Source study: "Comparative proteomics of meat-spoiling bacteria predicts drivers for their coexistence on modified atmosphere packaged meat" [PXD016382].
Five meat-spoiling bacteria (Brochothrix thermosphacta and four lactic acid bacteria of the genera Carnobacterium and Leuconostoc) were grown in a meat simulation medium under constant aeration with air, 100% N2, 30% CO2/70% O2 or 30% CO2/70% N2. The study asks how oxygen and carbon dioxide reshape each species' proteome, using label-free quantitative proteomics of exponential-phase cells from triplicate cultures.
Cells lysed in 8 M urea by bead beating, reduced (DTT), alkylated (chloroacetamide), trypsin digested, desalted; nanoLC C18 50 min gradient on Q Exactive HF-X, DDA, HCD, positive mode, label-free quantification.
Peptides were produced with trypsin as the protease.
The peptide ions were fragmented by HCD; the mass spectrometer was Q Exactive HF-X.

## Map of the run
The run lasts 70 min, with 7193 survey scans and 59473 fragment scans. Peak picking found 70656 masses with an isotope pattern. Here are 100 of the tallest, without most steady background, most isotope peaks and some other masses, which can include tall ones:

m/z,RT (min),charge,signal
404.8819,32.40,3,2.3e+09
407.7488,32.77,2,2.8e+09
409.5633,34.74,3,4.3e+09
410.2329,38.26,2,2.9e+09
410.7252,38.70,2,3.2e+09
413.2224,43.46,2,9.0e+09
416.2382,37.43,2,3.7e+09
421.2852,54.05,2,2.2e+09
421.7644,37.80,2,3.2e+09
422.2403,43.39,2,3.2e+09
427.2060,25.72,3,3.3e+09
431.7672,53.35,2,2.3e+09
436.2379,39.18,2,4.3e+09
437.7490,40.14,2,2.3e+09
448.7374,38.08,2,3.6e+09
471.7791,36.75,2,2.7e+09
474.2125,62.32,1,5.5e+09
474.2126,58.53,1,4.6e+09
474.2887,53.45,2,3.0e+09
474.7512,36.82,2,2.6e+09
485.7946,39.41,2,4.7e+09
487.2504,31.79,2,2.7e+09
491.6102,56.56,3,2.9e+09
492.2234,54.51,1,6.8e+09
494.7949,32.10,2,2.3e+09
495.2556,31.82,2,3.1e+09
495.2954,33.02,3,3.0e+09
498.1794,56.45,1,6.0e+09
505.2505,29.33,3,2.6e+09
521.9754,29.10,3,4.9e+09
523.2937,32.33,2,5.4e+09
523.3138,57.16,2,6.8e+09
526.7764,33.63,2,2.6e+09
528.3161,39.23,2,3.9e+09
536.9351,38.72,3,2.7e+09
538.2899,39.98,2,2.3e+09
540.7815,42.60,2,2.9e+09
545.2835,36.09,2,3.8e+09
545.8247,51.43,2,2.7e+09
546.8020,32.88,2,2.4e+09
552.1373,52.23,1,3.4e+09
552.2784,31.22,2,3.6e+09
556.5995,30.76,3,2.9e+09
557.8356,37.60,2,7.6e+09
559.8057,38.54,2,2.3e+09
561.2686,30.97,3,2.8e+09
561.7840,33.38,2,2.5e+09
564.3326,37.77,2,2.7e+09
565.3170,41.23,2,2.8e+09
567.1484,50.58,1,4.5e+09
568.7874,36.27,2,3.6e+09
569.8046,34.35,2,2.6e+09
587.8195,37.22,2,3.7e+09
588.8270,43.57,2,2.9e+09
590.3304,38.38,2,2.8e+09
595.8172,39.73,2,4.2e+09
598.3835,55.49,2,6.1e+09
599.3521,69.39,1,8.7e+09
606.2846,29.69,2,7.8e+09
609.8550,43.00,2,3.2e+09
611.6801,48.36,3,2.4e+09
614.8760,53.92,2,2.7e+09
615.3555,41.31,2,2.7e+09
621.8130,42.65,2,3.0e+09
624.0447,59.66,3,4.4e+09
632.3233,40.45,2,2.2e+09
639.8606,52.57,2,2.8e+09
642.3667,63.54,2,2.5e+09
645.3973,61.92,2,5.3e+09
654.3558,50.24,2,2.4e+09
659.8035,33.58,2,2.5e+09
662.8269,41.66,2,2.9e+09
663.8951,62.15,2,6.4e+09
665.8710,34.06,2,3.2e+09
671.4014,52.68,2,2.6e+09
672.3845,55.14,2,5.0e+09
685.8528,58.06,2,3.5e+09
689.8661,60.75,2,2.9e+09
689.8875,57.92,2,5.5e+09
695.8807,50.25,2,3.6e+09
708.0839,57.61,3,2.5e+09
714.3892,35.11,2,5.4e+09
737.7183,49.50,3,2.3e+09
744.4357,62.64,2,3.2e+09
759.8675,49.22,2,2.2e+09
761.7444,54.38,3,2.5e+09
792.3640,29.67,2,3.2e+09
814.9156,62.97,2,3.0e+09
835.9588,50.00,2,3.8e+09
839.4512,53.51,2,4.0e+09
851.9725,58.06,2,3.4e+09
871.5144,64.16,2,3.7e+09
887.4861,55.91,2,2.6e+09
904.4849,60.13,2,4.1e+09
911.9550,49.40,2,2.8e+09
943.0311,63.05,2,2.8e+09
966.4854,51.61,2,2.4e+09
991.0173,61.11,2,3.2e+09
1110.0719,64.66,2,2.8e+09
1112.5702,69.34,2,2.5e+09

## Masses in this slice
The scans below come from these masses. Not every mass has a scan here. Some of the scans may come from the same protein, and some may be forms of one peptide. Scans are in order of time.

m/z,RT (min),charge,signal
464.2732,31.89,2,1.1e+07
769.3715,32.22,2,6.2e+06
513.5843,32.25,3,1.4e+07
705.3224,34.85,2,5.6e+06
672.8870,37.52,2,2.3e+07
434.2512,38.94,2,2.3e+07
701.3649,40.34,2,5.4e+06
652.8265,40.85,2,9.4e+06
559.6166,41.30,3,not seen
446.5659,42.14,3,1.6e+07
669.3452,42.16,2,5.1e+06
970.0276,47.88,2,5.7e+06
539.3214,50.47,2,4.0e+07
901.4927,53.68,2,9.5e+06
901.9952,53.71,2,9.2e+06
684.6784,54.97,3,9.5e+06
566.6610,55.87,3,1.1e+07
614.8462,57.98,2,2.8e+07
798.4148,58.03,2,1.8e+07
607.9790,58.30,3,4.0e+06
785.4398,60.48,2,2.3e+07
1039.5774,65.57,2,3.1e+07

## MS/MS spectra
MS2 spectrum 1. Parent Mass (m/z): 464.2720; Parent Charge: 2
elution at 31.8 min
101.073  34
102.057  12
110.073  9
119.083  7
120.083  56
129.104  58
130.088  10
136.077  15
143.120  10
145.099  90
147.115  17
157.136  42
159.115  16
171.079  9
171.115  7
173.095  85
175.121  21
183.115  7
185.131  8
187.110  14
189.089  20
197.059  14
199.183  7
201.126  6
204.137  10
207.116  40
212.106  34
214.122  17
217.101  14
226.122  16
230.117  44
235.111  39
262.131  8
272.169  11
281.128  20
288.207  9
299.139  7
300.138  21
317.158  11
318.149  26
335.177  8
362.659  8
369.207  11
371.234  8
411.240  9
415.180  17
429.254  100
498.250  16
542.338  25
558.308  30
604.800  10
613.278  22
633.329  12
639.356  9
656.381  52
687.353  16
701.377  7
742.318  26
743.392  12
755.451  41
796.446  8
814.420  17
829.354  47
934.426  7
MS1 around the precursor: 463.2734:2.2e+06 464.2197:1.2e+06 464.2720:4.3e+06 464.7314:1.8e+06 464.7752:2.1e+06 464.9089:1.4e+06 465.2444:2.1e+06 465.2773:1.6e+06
Peak identities: 101.073 is Q immonium, 129.104 is y(1)-H2O, 130.088 is y(1)-NH3, 145.099 is a(2), 147.115 is y(1), 173.095 is b(2), 187.110 is y(2)-NH3, 204.137 is y(2), 411.240 is y(4)-H2O, 429.254 is y(4), 542.338 is y(5), 639.356 is y(6)-NH3, 656.381 is y(6), 755.451 is y(7)
Proposed peptide: TAVNLPQGK, very high
From: 3-dehydroquinate synthase (aroB, A0A7Z8D056)

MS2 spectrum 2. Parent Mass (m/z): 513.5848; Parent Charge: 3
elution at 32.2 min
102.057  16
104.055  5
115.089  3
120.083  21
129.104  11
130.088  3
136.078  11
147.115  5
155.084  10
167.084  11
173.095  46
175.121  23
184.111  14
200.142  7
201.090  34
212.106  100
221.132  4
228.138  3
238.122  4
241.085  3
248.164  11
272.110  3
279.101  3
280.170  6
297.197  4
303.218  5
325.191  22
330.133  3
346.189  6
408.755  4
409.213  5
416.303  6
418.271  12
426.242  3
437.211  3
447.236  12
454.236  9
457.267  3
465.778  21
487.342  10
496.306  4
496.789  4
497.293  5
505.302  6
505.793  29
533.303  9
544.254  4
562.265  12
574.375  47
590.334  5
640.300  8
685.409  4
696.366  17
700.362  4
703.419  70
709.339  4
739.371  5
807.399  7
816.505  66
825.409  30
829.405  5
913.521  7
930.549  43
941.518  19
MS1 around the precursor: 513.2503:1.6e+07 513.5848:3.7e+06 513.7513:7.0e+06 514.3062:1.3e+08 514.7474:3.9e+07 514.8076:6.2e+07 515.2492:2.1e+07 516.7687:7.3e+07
Peak identities: 102.057 is E immonium, 120.083 is F immonium, 175.121 is y(1), 346.189 is y(3), 447.236 is y(4), 544.254 is y(5)-H2O, 562.265 is y(5), 700.362 is b(6), 709.339 is y(6), 829.405 is b(7)
Proposed peptide: KVVEEDEFDTGNR as its M+1 isotope, high
From: 3-dehydroquinate synthase (aroB, A0A7Z8D056)

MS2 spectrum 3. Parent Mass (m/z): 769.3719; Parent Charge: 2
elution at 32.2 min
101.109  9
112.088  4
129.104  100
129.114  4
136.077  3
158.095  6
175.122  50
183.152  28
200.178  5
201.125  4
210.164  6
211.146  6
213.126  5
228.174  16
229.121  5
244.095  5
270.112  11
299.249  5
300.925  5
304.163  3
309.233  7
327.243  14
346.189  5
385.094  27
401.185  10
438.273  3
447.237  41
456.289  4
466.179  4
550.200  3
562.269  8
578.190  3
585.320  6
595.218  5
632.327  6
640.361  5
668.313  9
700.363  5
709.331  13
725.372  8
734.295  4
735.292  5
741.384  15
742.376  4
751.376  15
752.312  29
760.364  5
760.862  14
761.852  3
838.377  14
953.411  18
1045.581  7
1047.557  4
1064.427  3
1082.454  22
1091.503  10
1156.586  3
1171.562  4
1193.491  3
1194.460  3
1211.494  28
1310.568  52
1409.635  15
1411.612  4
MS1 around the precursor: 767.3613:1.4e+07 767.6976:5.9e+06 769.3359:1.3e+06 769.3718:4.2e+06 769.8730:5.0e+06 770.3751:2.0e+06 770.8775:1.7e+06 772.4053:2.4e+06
Peak identities: 101.109 is a(1), 112.088 is R-NH3 immonium, 129.114 is R immonium, 158.095 is y(1)-NH3, 175.122 is y(1), 200.178 is a(2), 201.125 is internal-VE-CO, 210.164 is b(2)-H2O, 211.146 is b(2)-NH3, 228.174 is b(2), 229.121 is internal-VE, 299.249 is a(3), 309.233 is b(3)-H2O, 327.243 is b(3), 346.189 is y(3), 438.273 is b(4)-H2O, 447.237 is y(4), 456.289 is b(4), 562.269 is y(5), 700.363 is b(6), 709.331 is y(6), 760.364 is parent-H2O++, 760.862 is parent-NH3++, 838.377 is y(7), 953.411 is y(8), 1064.427 is y(9)-H2O, 1082.454 is y(9), 1091.503 is b(9), 1193.491 is y(10)-H2O, 1194.460 is y(10)-NH3, 1211.494 is y(10), 1310.568 is y(11), 1409.635 is y(12)
Proposed peptide: KVVEEDEFDTGNR, very high
From: 3-dehydroquinate synthase (aroB, A0A7Z8D056)

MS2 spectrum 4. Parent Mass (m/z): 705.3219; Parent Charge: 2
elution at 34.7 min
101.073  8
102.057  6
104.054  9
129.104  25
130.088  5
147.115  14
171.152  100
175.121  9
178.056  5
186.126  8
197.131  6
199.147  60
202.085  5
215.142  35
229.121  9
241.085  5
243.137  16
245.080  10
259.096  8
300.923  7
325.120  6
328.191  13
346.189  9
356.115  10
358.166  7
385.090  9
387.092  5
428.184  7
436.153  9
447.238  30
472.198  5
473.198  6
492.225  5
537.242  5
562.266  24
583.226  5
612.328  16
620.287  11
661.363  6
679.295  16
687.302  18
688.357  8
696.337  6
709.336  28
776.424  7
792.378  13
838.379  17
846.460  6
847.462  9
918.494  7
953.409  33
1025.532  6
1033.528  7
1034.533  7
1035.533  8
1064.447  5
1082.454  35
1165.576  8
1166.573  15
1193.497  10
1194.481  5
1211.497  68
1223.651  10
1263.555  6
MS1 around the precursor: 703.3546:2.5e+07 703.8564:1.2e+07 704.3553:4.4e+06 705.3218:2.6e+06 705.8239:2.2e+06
Relative to scan 3, this peptide measures about 128.10 Da lighter. The peaks in common include that scan's y(3), y(4), y(5), y(6), y(7), y(8), y(9) and y(10). Shifted by that mass: scan 3's b(3) to 199.147 (b(2) here), b(4) to 328.191 (b(3) here).
Peak identities: 102.057 is E immonium, 171.152 is a(2), 175.121 is y(1), 199.147 is b(2), 229.121 is internal-VE, 241.085 is internal-EE-H2O, 245.080 is internal-ED, 259.096 is internal-EE, 328.191 is b(3), 346.189 is y(3), 358.166 is internal-VEE, 447.238 is y(4), 473.198 is internal-VEED, 562.266 is y(5), 709.336 is y(6), 838.379 is y(7), 953.409 is y(8), 1064.447 is b(9), 1082.454 is y(9), 1193.497 is y(10)-H2O, 1194.481 is y(10)-NH3, 1211.497 is y(10)
Proposed peptide: VVEEDEFDTGNR, very high
From: 3-dehydroquinate synthase (aroB, A0A7Z8D056)

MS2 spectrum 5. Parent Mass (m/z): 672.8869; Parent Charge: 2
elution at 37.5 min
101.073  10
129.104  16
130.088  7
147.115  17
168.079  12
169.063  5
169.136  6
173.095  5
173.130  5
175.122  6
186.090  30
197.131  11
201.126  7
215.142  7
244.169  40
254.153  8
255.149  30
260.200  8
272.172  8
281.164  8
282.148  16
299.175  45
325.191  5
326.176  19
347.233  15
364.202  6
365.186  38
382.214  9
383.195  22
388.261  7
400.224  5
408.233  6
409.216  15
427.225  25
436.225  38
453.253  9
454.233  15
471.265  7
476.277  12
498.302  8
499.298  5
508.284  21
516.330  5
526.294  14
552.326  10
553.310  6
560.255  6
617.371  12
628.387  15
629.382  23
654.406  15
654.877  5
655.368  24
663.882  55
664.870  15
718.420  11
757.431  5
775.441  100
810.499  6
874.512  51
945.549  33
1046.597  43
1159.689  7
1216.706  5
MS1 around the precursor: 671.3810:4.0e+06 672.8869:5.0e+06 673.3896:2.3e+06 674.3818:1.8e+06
Peak identities: 101.073 is a(1), 129.104 is y(1)-H2O, 130.088 is y(1)-NH3, 147.115 is y(1), 168.079 is b(2)-H2O, 169.063 is b(2)-NH3, 173.095 is internal-TA, 186.090 is b(2), 197.131 is internal-LT-H2O, 215.142 is internal-LT, 260.200 is y(2), 281.164 is b(3)-H2O, 282.148 is b(3)-NH3, 299.175 is b(3), 382.214 is b(4)-H2O, 383.195 is b(4)-NH3, 388.261 is y(3), 400.224 is b(4), 453.253 is b(5)-H2O, 454.233 is b(5)-NH3, 471.265 is b(5), 499.298 is y(4)-NH3, 552.326 is b(6)-H2O, 553.310 is b(6)-NH3, 617.371 is y(5), 663.882 is parent-H2O++, 718.420 is y(6), 757.431 is y(7)-H2O, 775.441 is y(7), 874.512 is y(8), 945.549 is y(9), 1046.597 is y(10), 1159.689 is y(11), 1216.706 is y(12)
Proposed peptide: QGLTAVGTTQQLK, very high
From: 3-dehydroquinate synthase (aroB, A0A7Z8D056)

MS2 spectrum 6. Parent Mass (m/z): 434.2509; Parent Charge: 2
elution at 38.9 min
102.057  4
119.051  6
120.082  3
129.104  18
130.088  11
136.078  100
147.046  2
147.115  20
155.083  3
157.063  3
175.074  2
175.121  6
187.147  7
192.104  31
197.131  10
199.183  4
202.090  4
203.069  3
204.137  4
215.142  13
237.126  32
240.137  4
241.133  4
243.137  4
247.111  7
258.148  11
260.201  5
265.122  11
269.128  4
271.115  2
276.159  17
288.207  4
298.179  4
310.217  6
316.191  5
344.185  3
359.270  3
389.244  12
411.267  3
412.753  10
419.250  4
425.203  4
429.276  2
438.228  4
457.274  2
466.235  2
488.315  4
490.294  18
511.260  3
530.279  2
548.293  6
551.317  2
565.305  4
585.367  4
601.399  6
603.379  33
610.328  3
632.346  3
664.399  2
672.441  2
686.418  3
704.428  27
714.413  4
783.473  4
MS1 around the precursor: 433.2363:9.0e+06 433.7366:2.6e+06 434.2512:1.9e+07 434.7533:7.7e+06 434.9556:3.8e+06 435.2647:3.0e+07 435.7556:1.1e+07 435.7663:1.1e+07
Peak identities: 102.057 is E immonium, 129.104 is y(1)-H2O, 130.088 is y(1)-NH3, 136.078 is Y immonium, 147.115 is y(1), 187.147 is internal-TL-CO, 197.131 is internal-TL-H2O, 215.142 is internal-TL, 237.126 is a(2), 243.137 is internal-IE, 247.111 is b(2)-H2O, 258.148 is y(2)-H2O, 265.122 is b(2), 276.159 is y(2), 298.179 is internal-TLT-H2O, 316.191 is internal-TLT, 344.185 is internal-TIE, 389.244 is y(3), 429.276 is internal-TLTI, 457.274 is internal-LTIE, 490.294 is y(4), 585.367 is y(5)-H2O, 603.379 is y(5), 686.418 is y(6)-H2O, 704.428 is y(6)
Proposed peptide: YTLTIEK, very high
From: 3-dehydroquinate synthase (aroB, A0A7Z8D056)

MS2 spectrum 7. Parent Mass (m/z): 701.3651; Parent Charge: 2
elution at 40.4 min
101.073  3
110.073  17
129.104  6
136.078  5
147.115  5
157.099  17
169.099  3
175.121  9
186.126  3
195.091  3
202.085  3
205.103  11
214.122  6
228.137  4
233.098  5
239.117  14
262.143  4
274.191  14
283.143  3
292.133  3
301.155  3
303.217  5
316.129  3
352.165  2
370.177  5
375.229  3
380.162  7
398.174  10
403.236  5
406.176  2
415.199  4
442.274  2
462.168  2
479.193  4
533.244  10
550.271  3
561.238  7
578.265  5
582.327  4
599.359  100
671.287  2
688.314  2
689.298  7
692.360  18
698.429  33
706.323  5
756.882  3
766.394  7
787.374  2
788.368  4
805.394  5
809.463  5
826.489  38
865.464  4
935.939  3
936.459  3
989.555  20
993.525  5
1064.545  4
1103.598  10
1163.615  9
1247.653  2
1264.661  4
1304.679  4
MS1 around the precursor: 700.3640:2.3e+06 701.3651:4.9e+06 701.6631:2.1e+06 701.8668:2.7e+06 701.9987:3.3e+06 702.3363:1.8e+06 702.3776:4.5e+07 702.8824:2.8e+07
Peak identities: 110.073 is H immonium, 129.104 is y(1)-H2O, 147.115 is y(1), 239.117 is b(2), 262.143 is y(2), 375.229 is y(3), 692.360 is parent-H2O++, 1064.545 is y(10), 1163.615 is y(11), 1264.661 is y(12)
Proposed peptide: HTVGASEMTLLDK, very high
From: bis(5'-nucleosyl)-tetraphosphatase (symmetrical) (CKN69_12215, A0A4R9CGK7)

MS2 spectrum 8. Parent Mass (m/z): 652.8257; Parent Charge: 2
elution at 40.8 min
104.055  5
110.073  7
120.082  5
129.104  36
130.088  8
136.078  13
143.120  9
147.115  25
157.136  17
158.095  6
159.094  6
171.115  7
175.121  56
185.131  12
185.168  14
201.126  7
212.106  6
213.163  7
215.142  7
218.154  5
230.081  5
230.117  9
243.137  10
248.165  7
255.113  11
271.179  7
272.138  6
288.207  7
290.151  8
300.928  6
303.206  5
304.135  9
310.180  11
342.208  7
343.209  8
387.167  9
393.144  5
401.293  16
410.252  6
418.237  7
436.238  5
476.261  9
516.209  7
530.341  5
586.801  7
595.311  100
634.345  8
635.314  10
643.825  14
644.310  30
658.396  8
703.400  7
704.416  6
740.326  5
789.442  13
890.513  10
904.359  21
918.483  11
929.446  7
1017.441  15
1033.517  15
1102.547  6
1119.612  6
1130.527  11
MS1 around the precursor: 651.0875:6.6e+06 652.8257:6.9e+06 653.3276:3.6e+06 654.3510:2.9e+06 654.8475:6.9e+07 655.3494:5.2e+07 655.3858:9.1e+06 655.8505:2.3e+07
Peak identities: 104.055 is M immonium, 158.095 is y(1)-NH3, 175.121 is y(1), 215.142 is internal-EL-CO, 243.137 is internal-EL, 255.113 is b(2)-NH3, 271.179 is y(2)-NH3, 272.138 is b(2), 288.207 is y(2), 387.167 is b(3), 401.293 is y(3), 516.209 is b(4), 530.341 is y(4), 586.801 is y(9)-NH3++, 595.311 is y(9)++, 643.825 is parent-H2O++, 644.310 is parent-NH3++, 658.396 is y(5), 789.442 is y(6), 904.359 is b(7), 918.483 is y(7), 1017.441 is b(8), 1033.517 is y(8), 1130.527 is b(9)
Proposed peptide: DRDEMQELIR, very high
From: bis(5'-nucleosyl)-tetraphosphatase (symmetrical) (CKN69_12215, A0A4R9CGK7)

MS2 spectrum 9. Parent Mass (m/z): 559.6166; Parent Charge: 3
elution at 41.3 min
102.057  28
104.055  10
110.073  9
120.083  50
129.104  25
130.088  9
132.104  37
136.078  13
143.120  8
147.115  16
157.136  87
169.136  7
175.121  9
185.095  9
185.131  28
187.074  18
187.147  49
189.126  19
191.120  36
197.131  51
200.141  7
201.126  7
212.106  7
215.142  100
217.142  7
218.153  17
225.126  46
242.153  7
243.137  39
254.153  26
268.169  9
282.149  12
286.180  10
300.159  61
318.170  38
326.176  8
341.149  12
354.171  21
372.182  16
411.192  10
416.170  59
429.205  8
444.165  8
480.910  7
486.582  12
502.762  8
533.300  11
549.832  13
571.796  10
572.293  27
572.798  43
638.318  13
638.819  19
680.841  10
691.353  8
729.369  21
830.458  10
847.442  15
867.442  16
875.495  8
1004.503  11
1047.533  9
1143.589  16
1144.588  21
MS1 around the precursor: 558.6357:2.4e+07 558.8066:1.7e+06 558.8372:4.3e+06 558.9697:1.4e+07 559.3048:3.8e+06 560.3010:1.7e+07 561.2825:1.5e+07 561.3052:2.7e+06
Peak identities: 102.057 is E immonium, 110.073 is H immonium, 120.083 is F immonium, 175.121 is y(1), 191.120 is a(2), 486.582 is y(13)+++, 680.841 is y(12)++, 729.369 is y(13)++, 867.442 is y(8), 1004.503 is y(9)
Proposed peptide: AFPNELHSNSSFAVR as its M+1 isotope, moderate
From: ATP-binding protein (CKN69_07080, A0A7Z8G498), if the peptide is right

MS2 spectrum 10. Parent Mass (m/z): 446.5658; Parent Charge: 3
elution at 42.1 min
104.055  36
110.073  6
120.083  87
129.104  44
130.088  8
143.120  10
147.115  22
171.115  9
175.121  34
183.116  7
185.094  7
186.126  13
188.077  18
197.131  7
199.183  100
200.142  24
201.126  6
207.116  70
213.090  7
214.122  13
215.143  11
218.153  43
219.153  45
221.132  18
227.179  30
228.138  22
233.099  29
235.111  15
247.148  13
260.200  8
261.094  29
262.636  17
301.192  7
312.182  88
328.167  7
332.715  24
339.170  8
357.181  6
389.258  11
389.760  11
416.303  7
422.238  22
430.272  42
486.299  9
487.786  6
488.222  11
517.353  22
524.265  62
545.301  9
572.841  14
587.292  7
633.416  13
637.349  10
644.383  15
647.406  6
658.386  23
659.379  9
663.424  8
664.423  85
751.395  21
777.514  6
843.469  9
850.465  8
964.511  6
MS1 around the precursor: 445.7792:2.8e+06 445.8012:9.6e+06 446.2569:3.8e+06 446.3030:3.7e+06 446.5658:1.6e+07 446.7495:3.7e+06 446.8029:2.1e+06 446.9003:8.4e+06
Peak identities: 104.055 is M immonium, 110.073 is H immonium, 175.121 is y(1), 233.099 is a(2), 261.094 is b(2), 262.636 is y(4)++, 312.182 is y(2), 328.167 is internal-NVN, 339.170 is internal-EIN-H2O, 357.181 is internal-EIN, 488.222 is b(4), 524.265 is y(4), 587.292 is b(5), 637.349 is y(5), 751.395 is y(6), 850.465 is y(7), 964.511 is y(8)
Proposed peptide: MEINVNLPDHR, very high
From: 3-dehydroquinate synthase (aroB, A0A7Z8D056)

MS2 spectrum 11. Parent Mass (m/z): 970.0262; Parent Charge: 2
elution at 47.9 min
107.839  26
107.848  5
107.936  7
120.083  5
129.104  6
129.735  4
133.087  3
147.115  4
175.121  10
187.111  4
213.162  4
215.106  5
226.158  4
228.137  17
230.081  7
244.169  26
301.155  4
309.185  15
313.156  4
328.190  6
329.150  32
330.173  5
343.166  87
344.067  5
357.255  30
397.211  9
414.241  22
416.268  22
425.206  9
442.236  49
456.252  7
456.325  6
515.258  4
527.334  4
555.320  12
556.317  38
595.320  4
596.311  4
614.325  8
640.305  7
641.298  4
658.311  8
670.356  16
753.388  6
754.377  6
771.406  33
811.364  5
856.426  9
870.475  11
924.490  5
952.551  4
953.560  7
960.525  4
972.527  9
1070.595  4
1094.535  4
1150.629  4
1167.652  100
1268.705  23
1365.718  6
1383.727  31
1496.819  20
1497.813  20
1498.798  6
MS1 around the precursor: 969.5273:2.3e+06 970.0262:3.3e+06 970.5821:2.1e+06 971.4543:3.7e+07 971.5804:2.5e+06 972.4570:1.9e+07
Peak identities: 129.104 is y(1)-H2O, 147.115 is y(1), 187.111 is internal-DV-CO, 213.162 is internal-VL, 215.106 is internal-DV, 226.158 is y(2)-H2O, 228.137 is b(2), 230.081 is internal-ND, 244.169 is y(2), 313.156 is internal-TNP, 328.190 is internal-DVL, 329.150 is internal-NDV, 330.173 is internal-LDT, 343.166 is b(3), 414.241 is a(4), 425.206 is b(4)-NH3, 442.236 is b(4), 555.320 is b(5), 556.317 is y(5), 670.356 is y(6), 753.388 is b(7)-H2O, 754.377 is y(7)-NH3, 771.406 is y(7), 870.475 is y(8), 960.525 is parent-H2O++, 1070.595 is y(10), 1150.629 is y(11)-NH3, 1167.652 is y(11), 1268.705 is y(12), 1365.718 is y(13)-H2O, 1383.727 is y(13), 1496.819 is y(14), 1497.813 is y(14) isotope
Proposed peptide: INDVLDTPVTVTNPSQPK as its M+1 isotope, very high
From: ATP-binding protein (CKN69_07080, A0A7Z8G498)

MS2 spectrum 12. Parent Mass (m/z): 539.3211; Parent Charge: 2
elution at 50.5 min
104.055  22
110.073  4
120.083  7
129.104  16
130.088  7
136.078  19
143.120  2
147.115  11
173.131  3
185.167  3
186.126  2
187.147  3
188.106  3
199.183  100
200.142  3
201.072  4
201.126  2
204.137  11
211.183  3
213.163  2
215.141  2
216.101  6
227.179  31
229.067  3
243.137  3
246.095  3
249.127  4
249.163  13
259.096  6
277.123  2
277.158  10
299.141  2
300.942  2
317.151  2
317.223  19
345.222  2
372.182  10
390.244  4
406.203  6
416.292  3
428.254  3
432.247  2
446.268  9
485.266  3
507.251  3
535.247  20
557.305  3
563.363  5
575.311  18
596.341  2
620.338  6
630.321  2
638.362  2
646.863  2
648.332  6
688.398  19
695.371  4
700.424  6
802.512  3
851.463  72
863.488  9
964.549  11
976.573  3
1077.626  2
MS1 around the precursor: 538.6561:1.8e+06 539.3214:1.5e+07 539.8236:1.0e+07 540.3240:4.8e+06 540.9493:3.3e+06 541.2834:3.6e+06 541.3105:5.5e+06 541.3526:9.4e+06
Peak identities: 129.104 is y(1)-H2O, 130.088 is y(1)-NH3, 136.078 is Y immonium, 147.115 is y(1), 186.126 is y(2)-H2O, 199.183 is a(2), 204.137 is y(2), 215.141 is internal-LE-CO, 227.179 is b(2), 243.137 is internal-LE, 249.163 is internal-IY-CO, 259.096 is internal-EE, 277.158 is internal-IY, 317.223 is y(3), 372.182 is internal-LEE, 390.244 is b(3), 406.203 is internal-YLE, 428.254 is y(4)-H2O, 446.268 is y(4), 485.266 is internal-LEEI, 535.247 is internal-YLEE, 557.305 is y(5)-H2O, 575.311 is y(5), 688.398 is y(6), 851.463 is y(7), 964.549 is y(8)
Proposed peptide: IIYLEEIGK, very high
From: 3-dehydroquinate synthase (aroB, A0A7Z8D056)

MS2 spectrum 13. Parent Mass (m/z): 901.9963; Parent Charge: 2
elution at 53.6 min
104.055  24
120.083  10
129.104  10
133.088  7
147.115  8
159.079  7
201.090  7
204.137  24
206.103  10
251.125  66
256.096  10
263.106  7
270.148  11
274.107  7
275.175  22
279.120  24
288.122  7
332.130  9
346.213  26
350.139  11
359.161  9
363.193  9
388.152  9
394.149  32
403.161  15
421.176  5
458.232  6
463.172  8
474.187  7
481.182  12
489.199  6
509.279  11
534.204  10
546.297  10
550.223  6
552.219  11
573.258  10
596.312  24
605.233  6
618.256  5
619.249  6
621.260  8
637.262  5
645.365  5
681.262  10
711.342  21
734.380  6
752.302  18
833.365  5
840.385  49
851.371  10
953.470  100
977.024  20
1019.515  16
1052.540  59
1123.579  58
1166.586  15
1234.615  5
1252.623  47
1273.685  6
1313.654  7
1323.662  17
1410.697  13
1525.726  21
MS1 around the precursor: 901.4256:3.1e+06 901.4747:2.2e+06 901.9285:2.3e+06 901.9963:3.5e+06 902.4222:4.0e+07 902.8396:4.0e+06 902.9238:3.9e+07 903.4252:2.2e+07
Peak identities: 129.104 is y(1)-H2O, 147.115 is y(1), 204.137 is y(2), 270.148 is b(3)-H2O, 546.297 is y(5), 645.365 is y(6), 1273.685 is y(12)
Proposed peptide: ISSIQSADEILVLNDGK as its M+1 isotope, moderate
From: ATP-binding protein (CKN69_07080, A0A7Z8G498), if the peptide is right

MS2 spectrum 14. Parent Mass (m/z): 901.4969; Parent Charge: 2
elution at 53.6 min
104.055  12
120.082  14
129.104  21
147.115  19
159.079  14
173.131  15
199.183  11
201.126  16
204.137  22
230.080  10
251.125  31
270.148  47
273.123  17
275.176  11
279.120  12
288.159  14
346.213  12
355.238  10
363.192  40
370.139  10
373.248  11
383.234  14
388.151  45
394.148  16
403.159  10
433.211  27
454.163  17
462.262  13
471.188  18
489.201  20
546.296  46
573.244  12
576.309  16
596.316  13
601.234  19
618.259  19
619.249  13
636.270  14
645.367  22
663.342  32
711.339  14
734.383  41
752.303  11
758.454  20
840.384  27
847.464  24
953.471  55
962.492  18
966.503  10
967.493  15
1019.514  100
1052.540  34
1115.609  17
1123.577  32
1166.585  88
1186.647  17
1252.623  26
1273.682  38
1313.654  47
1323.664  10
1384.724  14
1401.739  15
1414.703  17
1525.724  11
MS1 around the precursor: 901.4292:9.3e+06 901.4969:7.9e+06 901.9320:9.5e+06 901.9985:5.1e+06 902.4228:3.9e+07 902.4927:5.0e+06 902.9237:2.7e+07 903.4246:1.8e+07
Peak identities: 129.104 is y(1)-H2O, 147.115 is y(1), 173.131 is a(2), 201.126 is b(2), 204.137 is y(2), 270.148 is b(3)-H2O, 288.159 is b(3), 383.234 is b(4)-H2O, 433.211 is y(4), 546.296 is y(5), 645.367 is y(6), 758.454 is y(7), 1115.609 is y(10), 1186.647 is y(11), 1273.682 is y(12), 1384.724 is y(13)-NH3, 1401.739 is y(13)
Proposed peptide: ISSIQSADEILVLNDGK, very high
From: ATP-binding protein (CKN69_07080, A0A7Z8G498)
Probable second peptide in the scan: TGNDTFFGDIASNVSEK, charge 2, m/z 901.43; its peaks: 159.079 is b(2), 273.123 is b(3), 363.192 is y(3), 388.151 is b(4), 462.262 is y(4), 489.201 is b(5), 576.309 is y(5), 636.270 is b(6), 663.342 is y(6), 734.383 is y(7), 847.464 is y(8), 962.492 is y(9), 1019.514 is y(10), 1166.585 is y(11), 1313.654 is y(12), 1414.703 is y(13)

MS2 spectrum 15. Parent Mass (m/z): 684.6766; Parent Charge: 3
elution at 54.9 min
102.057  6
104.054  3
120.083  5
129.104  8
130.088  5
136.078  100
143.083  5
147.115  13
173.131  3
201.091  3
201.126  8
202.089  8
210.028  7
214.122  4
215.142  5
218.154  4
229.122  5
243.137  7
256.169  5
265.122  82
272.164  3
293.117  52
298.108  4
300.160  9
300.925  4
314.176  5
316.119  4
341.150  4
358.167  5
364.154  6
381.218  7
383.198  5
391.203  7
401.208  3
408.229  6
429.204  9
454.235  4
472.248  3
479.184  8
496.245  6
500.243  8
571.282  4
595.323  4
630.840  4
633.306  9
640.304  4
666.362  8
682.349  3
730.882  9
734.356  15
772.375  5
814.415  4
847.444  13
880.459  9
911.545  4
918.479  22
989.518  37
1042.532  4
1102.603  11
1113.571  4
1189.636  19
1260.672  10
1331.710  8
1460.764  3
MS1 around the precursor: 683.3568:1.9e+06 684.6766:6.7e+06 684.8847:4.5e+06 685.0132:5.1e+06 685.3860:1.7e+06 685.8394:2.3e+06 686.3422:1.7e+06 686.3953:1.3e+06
Peak identities: 102.057 is E immonium, 129.104 is y(1)-H2O, 130.088 is y(1)-NH3, 136.078 is Y immonium, 143.083 is internal-AA, 147.115 is y(1), 201.091 is internal-EA, 201.126 is y(2)-NH3, 215.142 is internal-LT, 218.154 is y(2), 229.122 is internal-DI, 243.137 is internal-IE, 256.169 is internal-IAA, 265.122 is a(2), 272.164 is internal-ASI, 293.117 is b(2), 298.108 is internal-EAD-H2O, 300.160 is internal-ADI, 314.176 is internal-IEA, 316.119 is internal-EAD, 358.167 is internal-DIE, 364.154 is b(3), 381.218 is y(3), 429.204 is internal-EADI, 479.184 is b(4), 496.245 is y(4), 595.323 is y(11)++, 630.840 is y(12)++, 633.306 is y(5), 666.362 is y(13)++, 730.882 is y(14)++, 734.356 is y(6), 847.444 is y(7), 880.459 is y(17)++, 918.479 is y(8), 989.518 is y(9), 1102.603 is y(10), 1189.636 is y(11), 1260.672 is y(12), 1331.710 is y(13), 1460.764 is y(14)
Proposed peptide: YEADIEAASIAALTHDYAK, very high
From: bis(5'-nucleosyl)-tetraphosphatase (symmetrical) (CKN69_12215, A0A4R9CGK7)

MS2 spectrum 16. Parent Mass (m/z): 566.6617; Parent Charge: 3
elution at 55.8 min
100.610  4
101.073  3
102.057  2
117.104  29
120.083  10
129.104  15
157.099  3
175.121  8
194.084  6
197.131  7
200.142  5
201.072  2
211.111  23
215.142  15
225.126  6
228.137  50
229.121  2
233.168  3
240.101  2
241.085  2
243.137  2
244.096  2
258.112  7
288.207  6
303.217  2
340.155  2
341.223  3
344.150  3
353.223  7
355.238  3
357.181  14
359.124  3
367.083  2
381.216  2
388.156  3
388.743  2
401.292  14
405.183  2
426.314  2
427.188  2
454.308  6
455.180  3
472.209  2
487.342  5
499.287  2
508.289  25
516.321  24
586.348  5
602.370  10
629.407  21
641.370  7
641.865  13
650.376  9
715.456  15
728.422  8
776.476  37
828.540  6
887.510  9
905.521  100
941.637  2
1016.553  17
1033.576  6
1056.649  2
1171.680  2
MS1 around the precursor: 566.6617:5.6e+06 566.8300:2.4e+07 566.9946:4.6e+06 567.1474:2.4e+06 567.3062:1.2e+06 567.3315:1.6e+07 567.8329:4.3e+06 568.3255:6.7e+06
Peak identities: 101.073 is Q immonium, 102.057 is a(1), 129.104 is y(1)-H2O, 200.142 is y(3)-NH3++, 215.142 is a(2), 225.126 is b(2)-H2O, 243.137 is b(2), 303.217 is y(2), 381.216 is b(4)-H2O, 487.342 is y(4), 586.348 is y(10)++, 602.370 is y(5), 641.370 is y(11)-H2O++, 641.865 is y(11)-NH3++, 650.376 is y(11)++, 715.456 is y(6), 728.422 is y(13)++, 828.540 is y(7), 1056.649 is y(9), 1171.680 is y(10)
Proposed peptide: ELGVQDDLILDAIRK, very high
From: bis(5'-nucleosyl)-tetraphosphatase (symmetrical) (CKN69_12215, A0A4R9CGK7)

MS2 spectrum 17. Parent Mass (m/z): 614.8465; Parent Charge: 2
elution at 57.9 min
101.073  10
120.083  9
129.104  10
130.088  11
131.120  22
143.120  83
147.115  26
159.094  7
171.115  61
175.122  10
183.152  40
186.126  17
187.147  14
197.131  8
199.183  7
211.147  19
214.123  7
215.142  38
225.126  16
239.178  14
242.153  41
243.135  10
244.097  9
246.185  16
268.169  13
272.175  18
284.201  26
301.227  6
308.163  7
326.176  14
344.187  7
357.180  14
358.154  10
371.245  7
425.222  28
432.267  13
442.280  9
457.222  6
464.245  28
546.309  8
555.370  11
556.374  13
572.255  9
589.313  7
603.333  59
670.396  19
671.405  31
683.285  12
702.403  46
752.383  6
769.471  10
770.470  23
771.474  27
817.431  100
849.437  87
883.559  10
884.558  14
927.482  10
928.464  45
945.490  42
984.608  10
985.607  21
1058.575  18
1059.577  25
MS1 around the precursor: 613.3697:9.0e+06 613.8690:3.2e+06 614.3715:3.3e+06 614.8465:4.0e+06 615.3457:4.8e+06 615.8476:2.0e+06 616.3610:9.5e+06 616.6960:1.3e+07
Peak identities: 101.073 is Q immonium, 129.104 is y(1)-H2O, 130.088 is y(1)-NH3, 143.120 is a(2), 147.115 is y(1), 159.094 is W immonium, 171.115 is b(2), 242.153 is internal-LQ, 244.097 is internal-QD, 246.185 is y(2), 284.201 is b(3), 357.180 is internal-LQD, 358.154 is internal-GNW, 432.267 is y(3), 457.222 is internal-VGNW, 464.245 is y(8)-H2O++, 546.309 is y(4), 603.333 is y(5), 702.403 is y(6), 817.431 is y(7), 927.482 is y(8)-H2O, 928.464 is y(8)-NH3, 945.490 is y(8), 1058.575 is y(9)
Proposed peptide: GLLQDVGNWVK, very high
From: 3-dehydroquinate synthase (aroB, A0A7Z8D056)
Probable second peptide in the scan: ELTLVDLAVPR, charge 2, m/z 613.37; its peaks: 175.122 is y(1), 243.135 is b(2), 272.175 is y(2), 344.187 is b(3), 371.245 is y(3), 442.280 is y(4), 555.370 is y(5), 670.396 is y(6), 769.471 is y(7)

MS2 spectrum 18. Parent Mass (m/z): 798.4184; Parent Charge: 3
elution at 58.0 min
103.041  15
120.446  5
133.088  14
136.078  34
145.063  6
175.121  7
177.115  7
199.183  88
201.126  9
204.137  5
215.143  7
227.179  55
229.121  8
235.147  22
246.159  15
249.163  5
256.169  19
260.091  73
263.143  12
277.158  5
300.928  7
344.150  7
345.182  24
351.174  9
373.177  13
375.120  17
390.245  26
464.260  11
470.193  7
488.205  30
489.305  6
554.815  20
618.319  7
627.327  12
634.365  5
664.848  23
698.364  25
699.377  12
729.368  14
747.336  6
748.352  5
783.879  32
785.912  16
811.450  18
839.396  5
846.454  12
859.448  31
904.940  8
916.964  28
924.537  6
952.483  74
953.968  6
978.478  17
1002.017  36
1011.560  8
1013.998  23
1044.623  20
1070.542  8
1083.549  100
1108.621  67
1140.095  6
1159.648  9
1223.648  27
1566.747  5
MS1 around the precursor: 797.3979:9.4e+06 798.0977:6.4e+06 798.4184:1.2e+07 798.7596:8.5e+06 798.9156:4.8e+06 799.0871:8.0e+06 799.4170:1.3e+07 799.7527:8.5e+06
Peak identities: 136.078 is Y immonium, 175.121 is y(1), 199.183 is a(2), 227.179 is b(2), 235.147 is internal-YV-CO, 246.159 is y(2), 249.163 is internal-IY-CO, 263.143 is internal-YV, 277.158 is internal-IY, 390.245 is b(3), 664.848 is y(12)++, 729.368 is y(13)++, 785.912 is y(14)++, 846.454 is y(8), 859.448 is y(15)++, 916.964 is y(16)++, 952.483 is y(17)++, 1002.017 is y(18)++, 1083.549 is y(19)++, 1140.095 is y(20)++
Proposed peptide: IIYVADFIEPNRDFPGVAEAR as its M+1 isotope, high
From: bis(5'-nucleosyl)-tetraphosphatase (symmetrical) (CKN69_12215, A0A4R9CGK7)

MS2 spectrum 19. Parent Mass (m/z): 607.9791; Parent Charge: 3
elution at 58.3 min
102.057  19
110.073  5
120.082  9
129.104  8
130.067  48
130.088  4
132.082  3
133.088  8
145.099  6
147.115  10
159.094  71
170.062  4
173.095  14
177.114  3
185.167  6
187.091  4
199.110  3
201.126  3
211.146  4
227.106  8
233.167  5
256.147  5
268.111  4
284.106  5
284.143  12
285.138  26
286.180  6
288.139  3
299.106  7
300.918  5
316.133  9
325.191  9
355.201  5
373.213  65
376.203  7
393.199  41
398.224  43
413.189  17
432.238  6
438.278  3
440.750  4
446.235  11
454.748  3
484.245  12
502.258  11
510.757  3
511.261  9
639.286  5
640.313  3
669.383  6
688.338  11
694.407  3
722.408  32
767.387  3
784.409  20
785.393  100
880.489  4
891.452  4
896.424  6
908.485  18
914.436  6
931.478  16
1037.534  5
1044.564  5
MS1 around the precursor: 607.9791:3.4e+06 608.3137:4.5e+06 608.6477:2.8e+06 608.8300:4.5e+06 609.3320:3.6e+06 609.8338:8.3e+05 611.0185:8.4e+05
Peak identities: 102.057 is E immonium, 110.073 is H immonium, 120.082 is F immonium, 129.104 is y(1)-H2O, 130.088 is y(1)-NH3, 147.115 is y(1), 159.094 is W immonium, 199.110 is internal-EP-CO, 211.146 is internal-LP, 227.106 is internal-EP, 256.147 is internal-PW-CO, 284.143 is internal-PW, 285.138 is b(2), 288.139 is internal-WE-CO, 316.133 is internal-WE, 325.191 is internal-PLN, 355.201 is y(3)-H2O, 373.213 is y(3), 393.199 is y(6)++, 398.224 is b(3), 413.189 is internal-WEP, 438.278 is internal-LPLN, 446.235 is b(7)-NH3++, 454.748 is b(7)++, 484.245 is y(4)-H2O, 502.258 is y(4), 510.757 is b(8)-NH3++, 639.286 is internal-PWEPE, 640.313 is internal-PLNWE, 688.338 is y(5), 722.408 is b(6), 767.387 is y(6)-H2O, 785.393 is y(6), 880.489 is a(7), 896.424 is y(7)-H2O, 908.485 is b(7), 914.436 is y(7), 1037.534 is b(8)
Proposed peptide: FHLPLNWEPWEPEK, very high
From: 3-dehydroquinate synthase (aroB, A0A7Z8D056)

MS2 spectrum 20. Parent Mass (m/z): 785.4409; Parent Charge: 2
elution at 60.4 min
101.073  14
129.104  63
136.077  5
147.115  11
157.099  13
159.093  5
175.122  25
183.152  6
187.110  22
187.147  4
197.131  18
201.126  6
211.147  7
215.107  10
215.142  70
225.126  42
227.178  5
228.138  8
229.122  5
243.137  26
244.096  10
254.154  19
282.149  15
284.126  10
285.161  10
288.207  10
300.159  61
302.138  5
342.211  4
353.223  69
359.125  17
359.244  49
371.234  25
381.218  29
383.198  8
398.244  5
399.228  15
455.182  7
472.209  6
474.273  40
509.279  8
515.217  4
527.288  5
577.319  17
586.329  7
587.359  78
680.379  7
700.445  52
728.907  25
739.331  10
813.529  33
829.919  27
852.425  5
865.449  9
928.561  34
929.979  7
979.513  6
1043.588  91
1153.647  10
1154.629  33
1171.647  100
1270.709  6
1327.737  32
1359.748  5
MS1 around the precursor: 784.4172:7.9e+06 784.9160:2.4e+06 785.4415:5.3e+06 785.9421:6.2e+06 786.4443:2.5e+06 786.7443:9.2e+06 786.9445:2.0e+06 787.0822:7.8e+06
Relative to scan 16, this peptide measures about 128.10 Da lighter. Shared peaks include that scan's b(2). Moved by the same mass: scan 16's y(2) to 175.122 (y(1) here), y(4) to 359.244 (y(3) here), y(5) to 474.273 (y(4) here), y(6) to 587.359 (y(5) here), y(7) to 700.445 (y(6) here).
Peak identities: 101.073 is Q immonium, 129.104 is internal-GV-CO, 157.099 is internal-GV, 175.122 is y(1), 201.126 is internal-DL-CO, 215.142 is a(2), 225.126 is b(2)-H2O, 227.178 is internal-LI, 228.138 is internal-VQ, 229.122 is internal-DL, 243.137 is b(2), 244.096 is internal-QD, 282.149 is b(3)-H2O, 285.161 is internal-GVQ, 288.207 is y(2), 300.159 is b(3), 359.125 is internal-QDD, 359.244 is y(3), 371.234 is a(4), 381.218 is b(4)-H2O, 398.244 is internal-LGVQ, 399.228 is b(4), 472.209 is internal-QDDL, 474.273 is y(4), 509.279 is b(5)-H2O, 527.288 is b(5), 577.319 is y(10)-H2O++, 586.329 is y(10)++, 587.359 is y(5), 700.445 is y(6), 739.331 is b(7)-H2O, 813.529 is y(7), 852.425 is b(8)-H2O, 928.561 is y(8), 1043.588 is y(9), 1153.647 is y(10)-H2O, 1154.629 is y(10)-NH3, 1171.647 is y(10), 1270.709 is y(11), 1327.737 is y(12)
Proposed peptide: ELGVQDDLILDAIR, very high
From: bis(5'-nucleosyl)-tetraphosphatase (symmetrical) (CKN69_12215, A0A4R9CGK7)

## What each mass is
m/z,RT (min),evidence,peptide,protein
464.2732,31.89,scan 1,TAVNLPQGK,aroB
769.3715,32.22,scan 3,KVVEEDEFDTGNR,aroB
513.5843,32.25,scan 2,KVVEEDEFDTGNR as its M+1 isotope,aroB
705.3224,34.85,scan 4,VVEEDEFDTGNR,aroB
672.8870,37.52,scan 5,QGLTAVGTTQQLK,aroB
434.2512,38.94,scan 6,YTLTIEK,aroB
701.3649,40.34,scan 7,HTVGASEMTLLDK,bis(5'-nucleosyl)-tetraphosphatase (symmetrical) (A0A4R9CGK7)
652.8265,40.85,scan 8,DRDEMQELIR,bis(5'-nucleosyl)-tetraphosphatase (symmetrical) (A0A4R9CGK7)
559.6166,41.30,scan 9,AFPNELHSNSSFAVR as its M+1 isotope (uncertain),"ATP-binding protein (A0A7Z8G498), if the peptide is right"
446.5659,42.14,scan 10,MEINVNLPDHR,aroB
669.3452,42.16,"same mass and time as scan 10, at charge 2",MEINVNLPDHR,aroB
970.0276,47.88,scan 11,INDVLDTPVTVTNPSQPK as its M+1 isotope,ATP-binding protein (A0A7Z8G498)
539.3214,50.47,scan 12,IIYLEEIGK,aroB
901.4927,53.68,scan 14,ISSIQSADEILVLNDGK,ATP-binding protein (A0A7Z8G498)
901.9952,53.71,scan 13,ISSIQSADEILVLNDGK as its M+1 isotope (uncertain),"ATP-binding protein (A0A7Z8G498), if the peptide is right"
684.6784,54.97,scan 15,YEADIEAASIAALTHDYAK,bis(5'-nucleosyl)-tetraphosphatase (symmetrical) (A0A4R9CGK7)
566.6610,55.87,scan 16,ELGVQDDLILDAIRK,bis(5'-nucleosyl)-tetraphosphatase (symmetrical) (A0A4R9CGK7)
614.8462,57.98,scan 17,GLLQDVGNWVK,aroB
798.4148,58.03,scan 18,IIYVADFIEPNRDFPGVAEAR as its M+1 isotope,bis(5'-nucleosyl)-tetraphosphatase (symmetrical) (A0A4R9CGK7)
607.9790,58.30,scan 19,FHLPLNWEPWEPEK,aroB
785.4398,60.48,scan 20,ELGVQDDLILDAIR,bis(5'-nucleosyl)-tetraphosphatase (symmetrical) (A0A4R9CGK7)
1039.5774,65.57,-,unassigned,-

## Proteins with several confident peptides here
- Scans 1, 2, 3, 4, 5, 6, 10, 12, 17 and 19: 9 peptides of 3-dehydroquinate synthase (aroB, A0A7Z8D056). These scans cover residues 1-29, 143-151, 226-238, 280-292, 298-311 and 329-337 of its 356 residues.
- Scans 7, 8, 15, 16, 18 and 20: 6 peptides of bis(5'-nucleosyl)-tetraphosphatase (symmetrical) (CKN69_12215, A0A4R9CGK7). These scans cover residues 45-63, 66-75 and 103-151 of its 195 residues.
- Scans 11 and 14: 2 peptides of ATP-binding protein (CKN69_07080, A0A7Z8G498). These scans cover residues 306-323 and 533-549 of its 583 residues. Scans 9 and 13 may belong here too.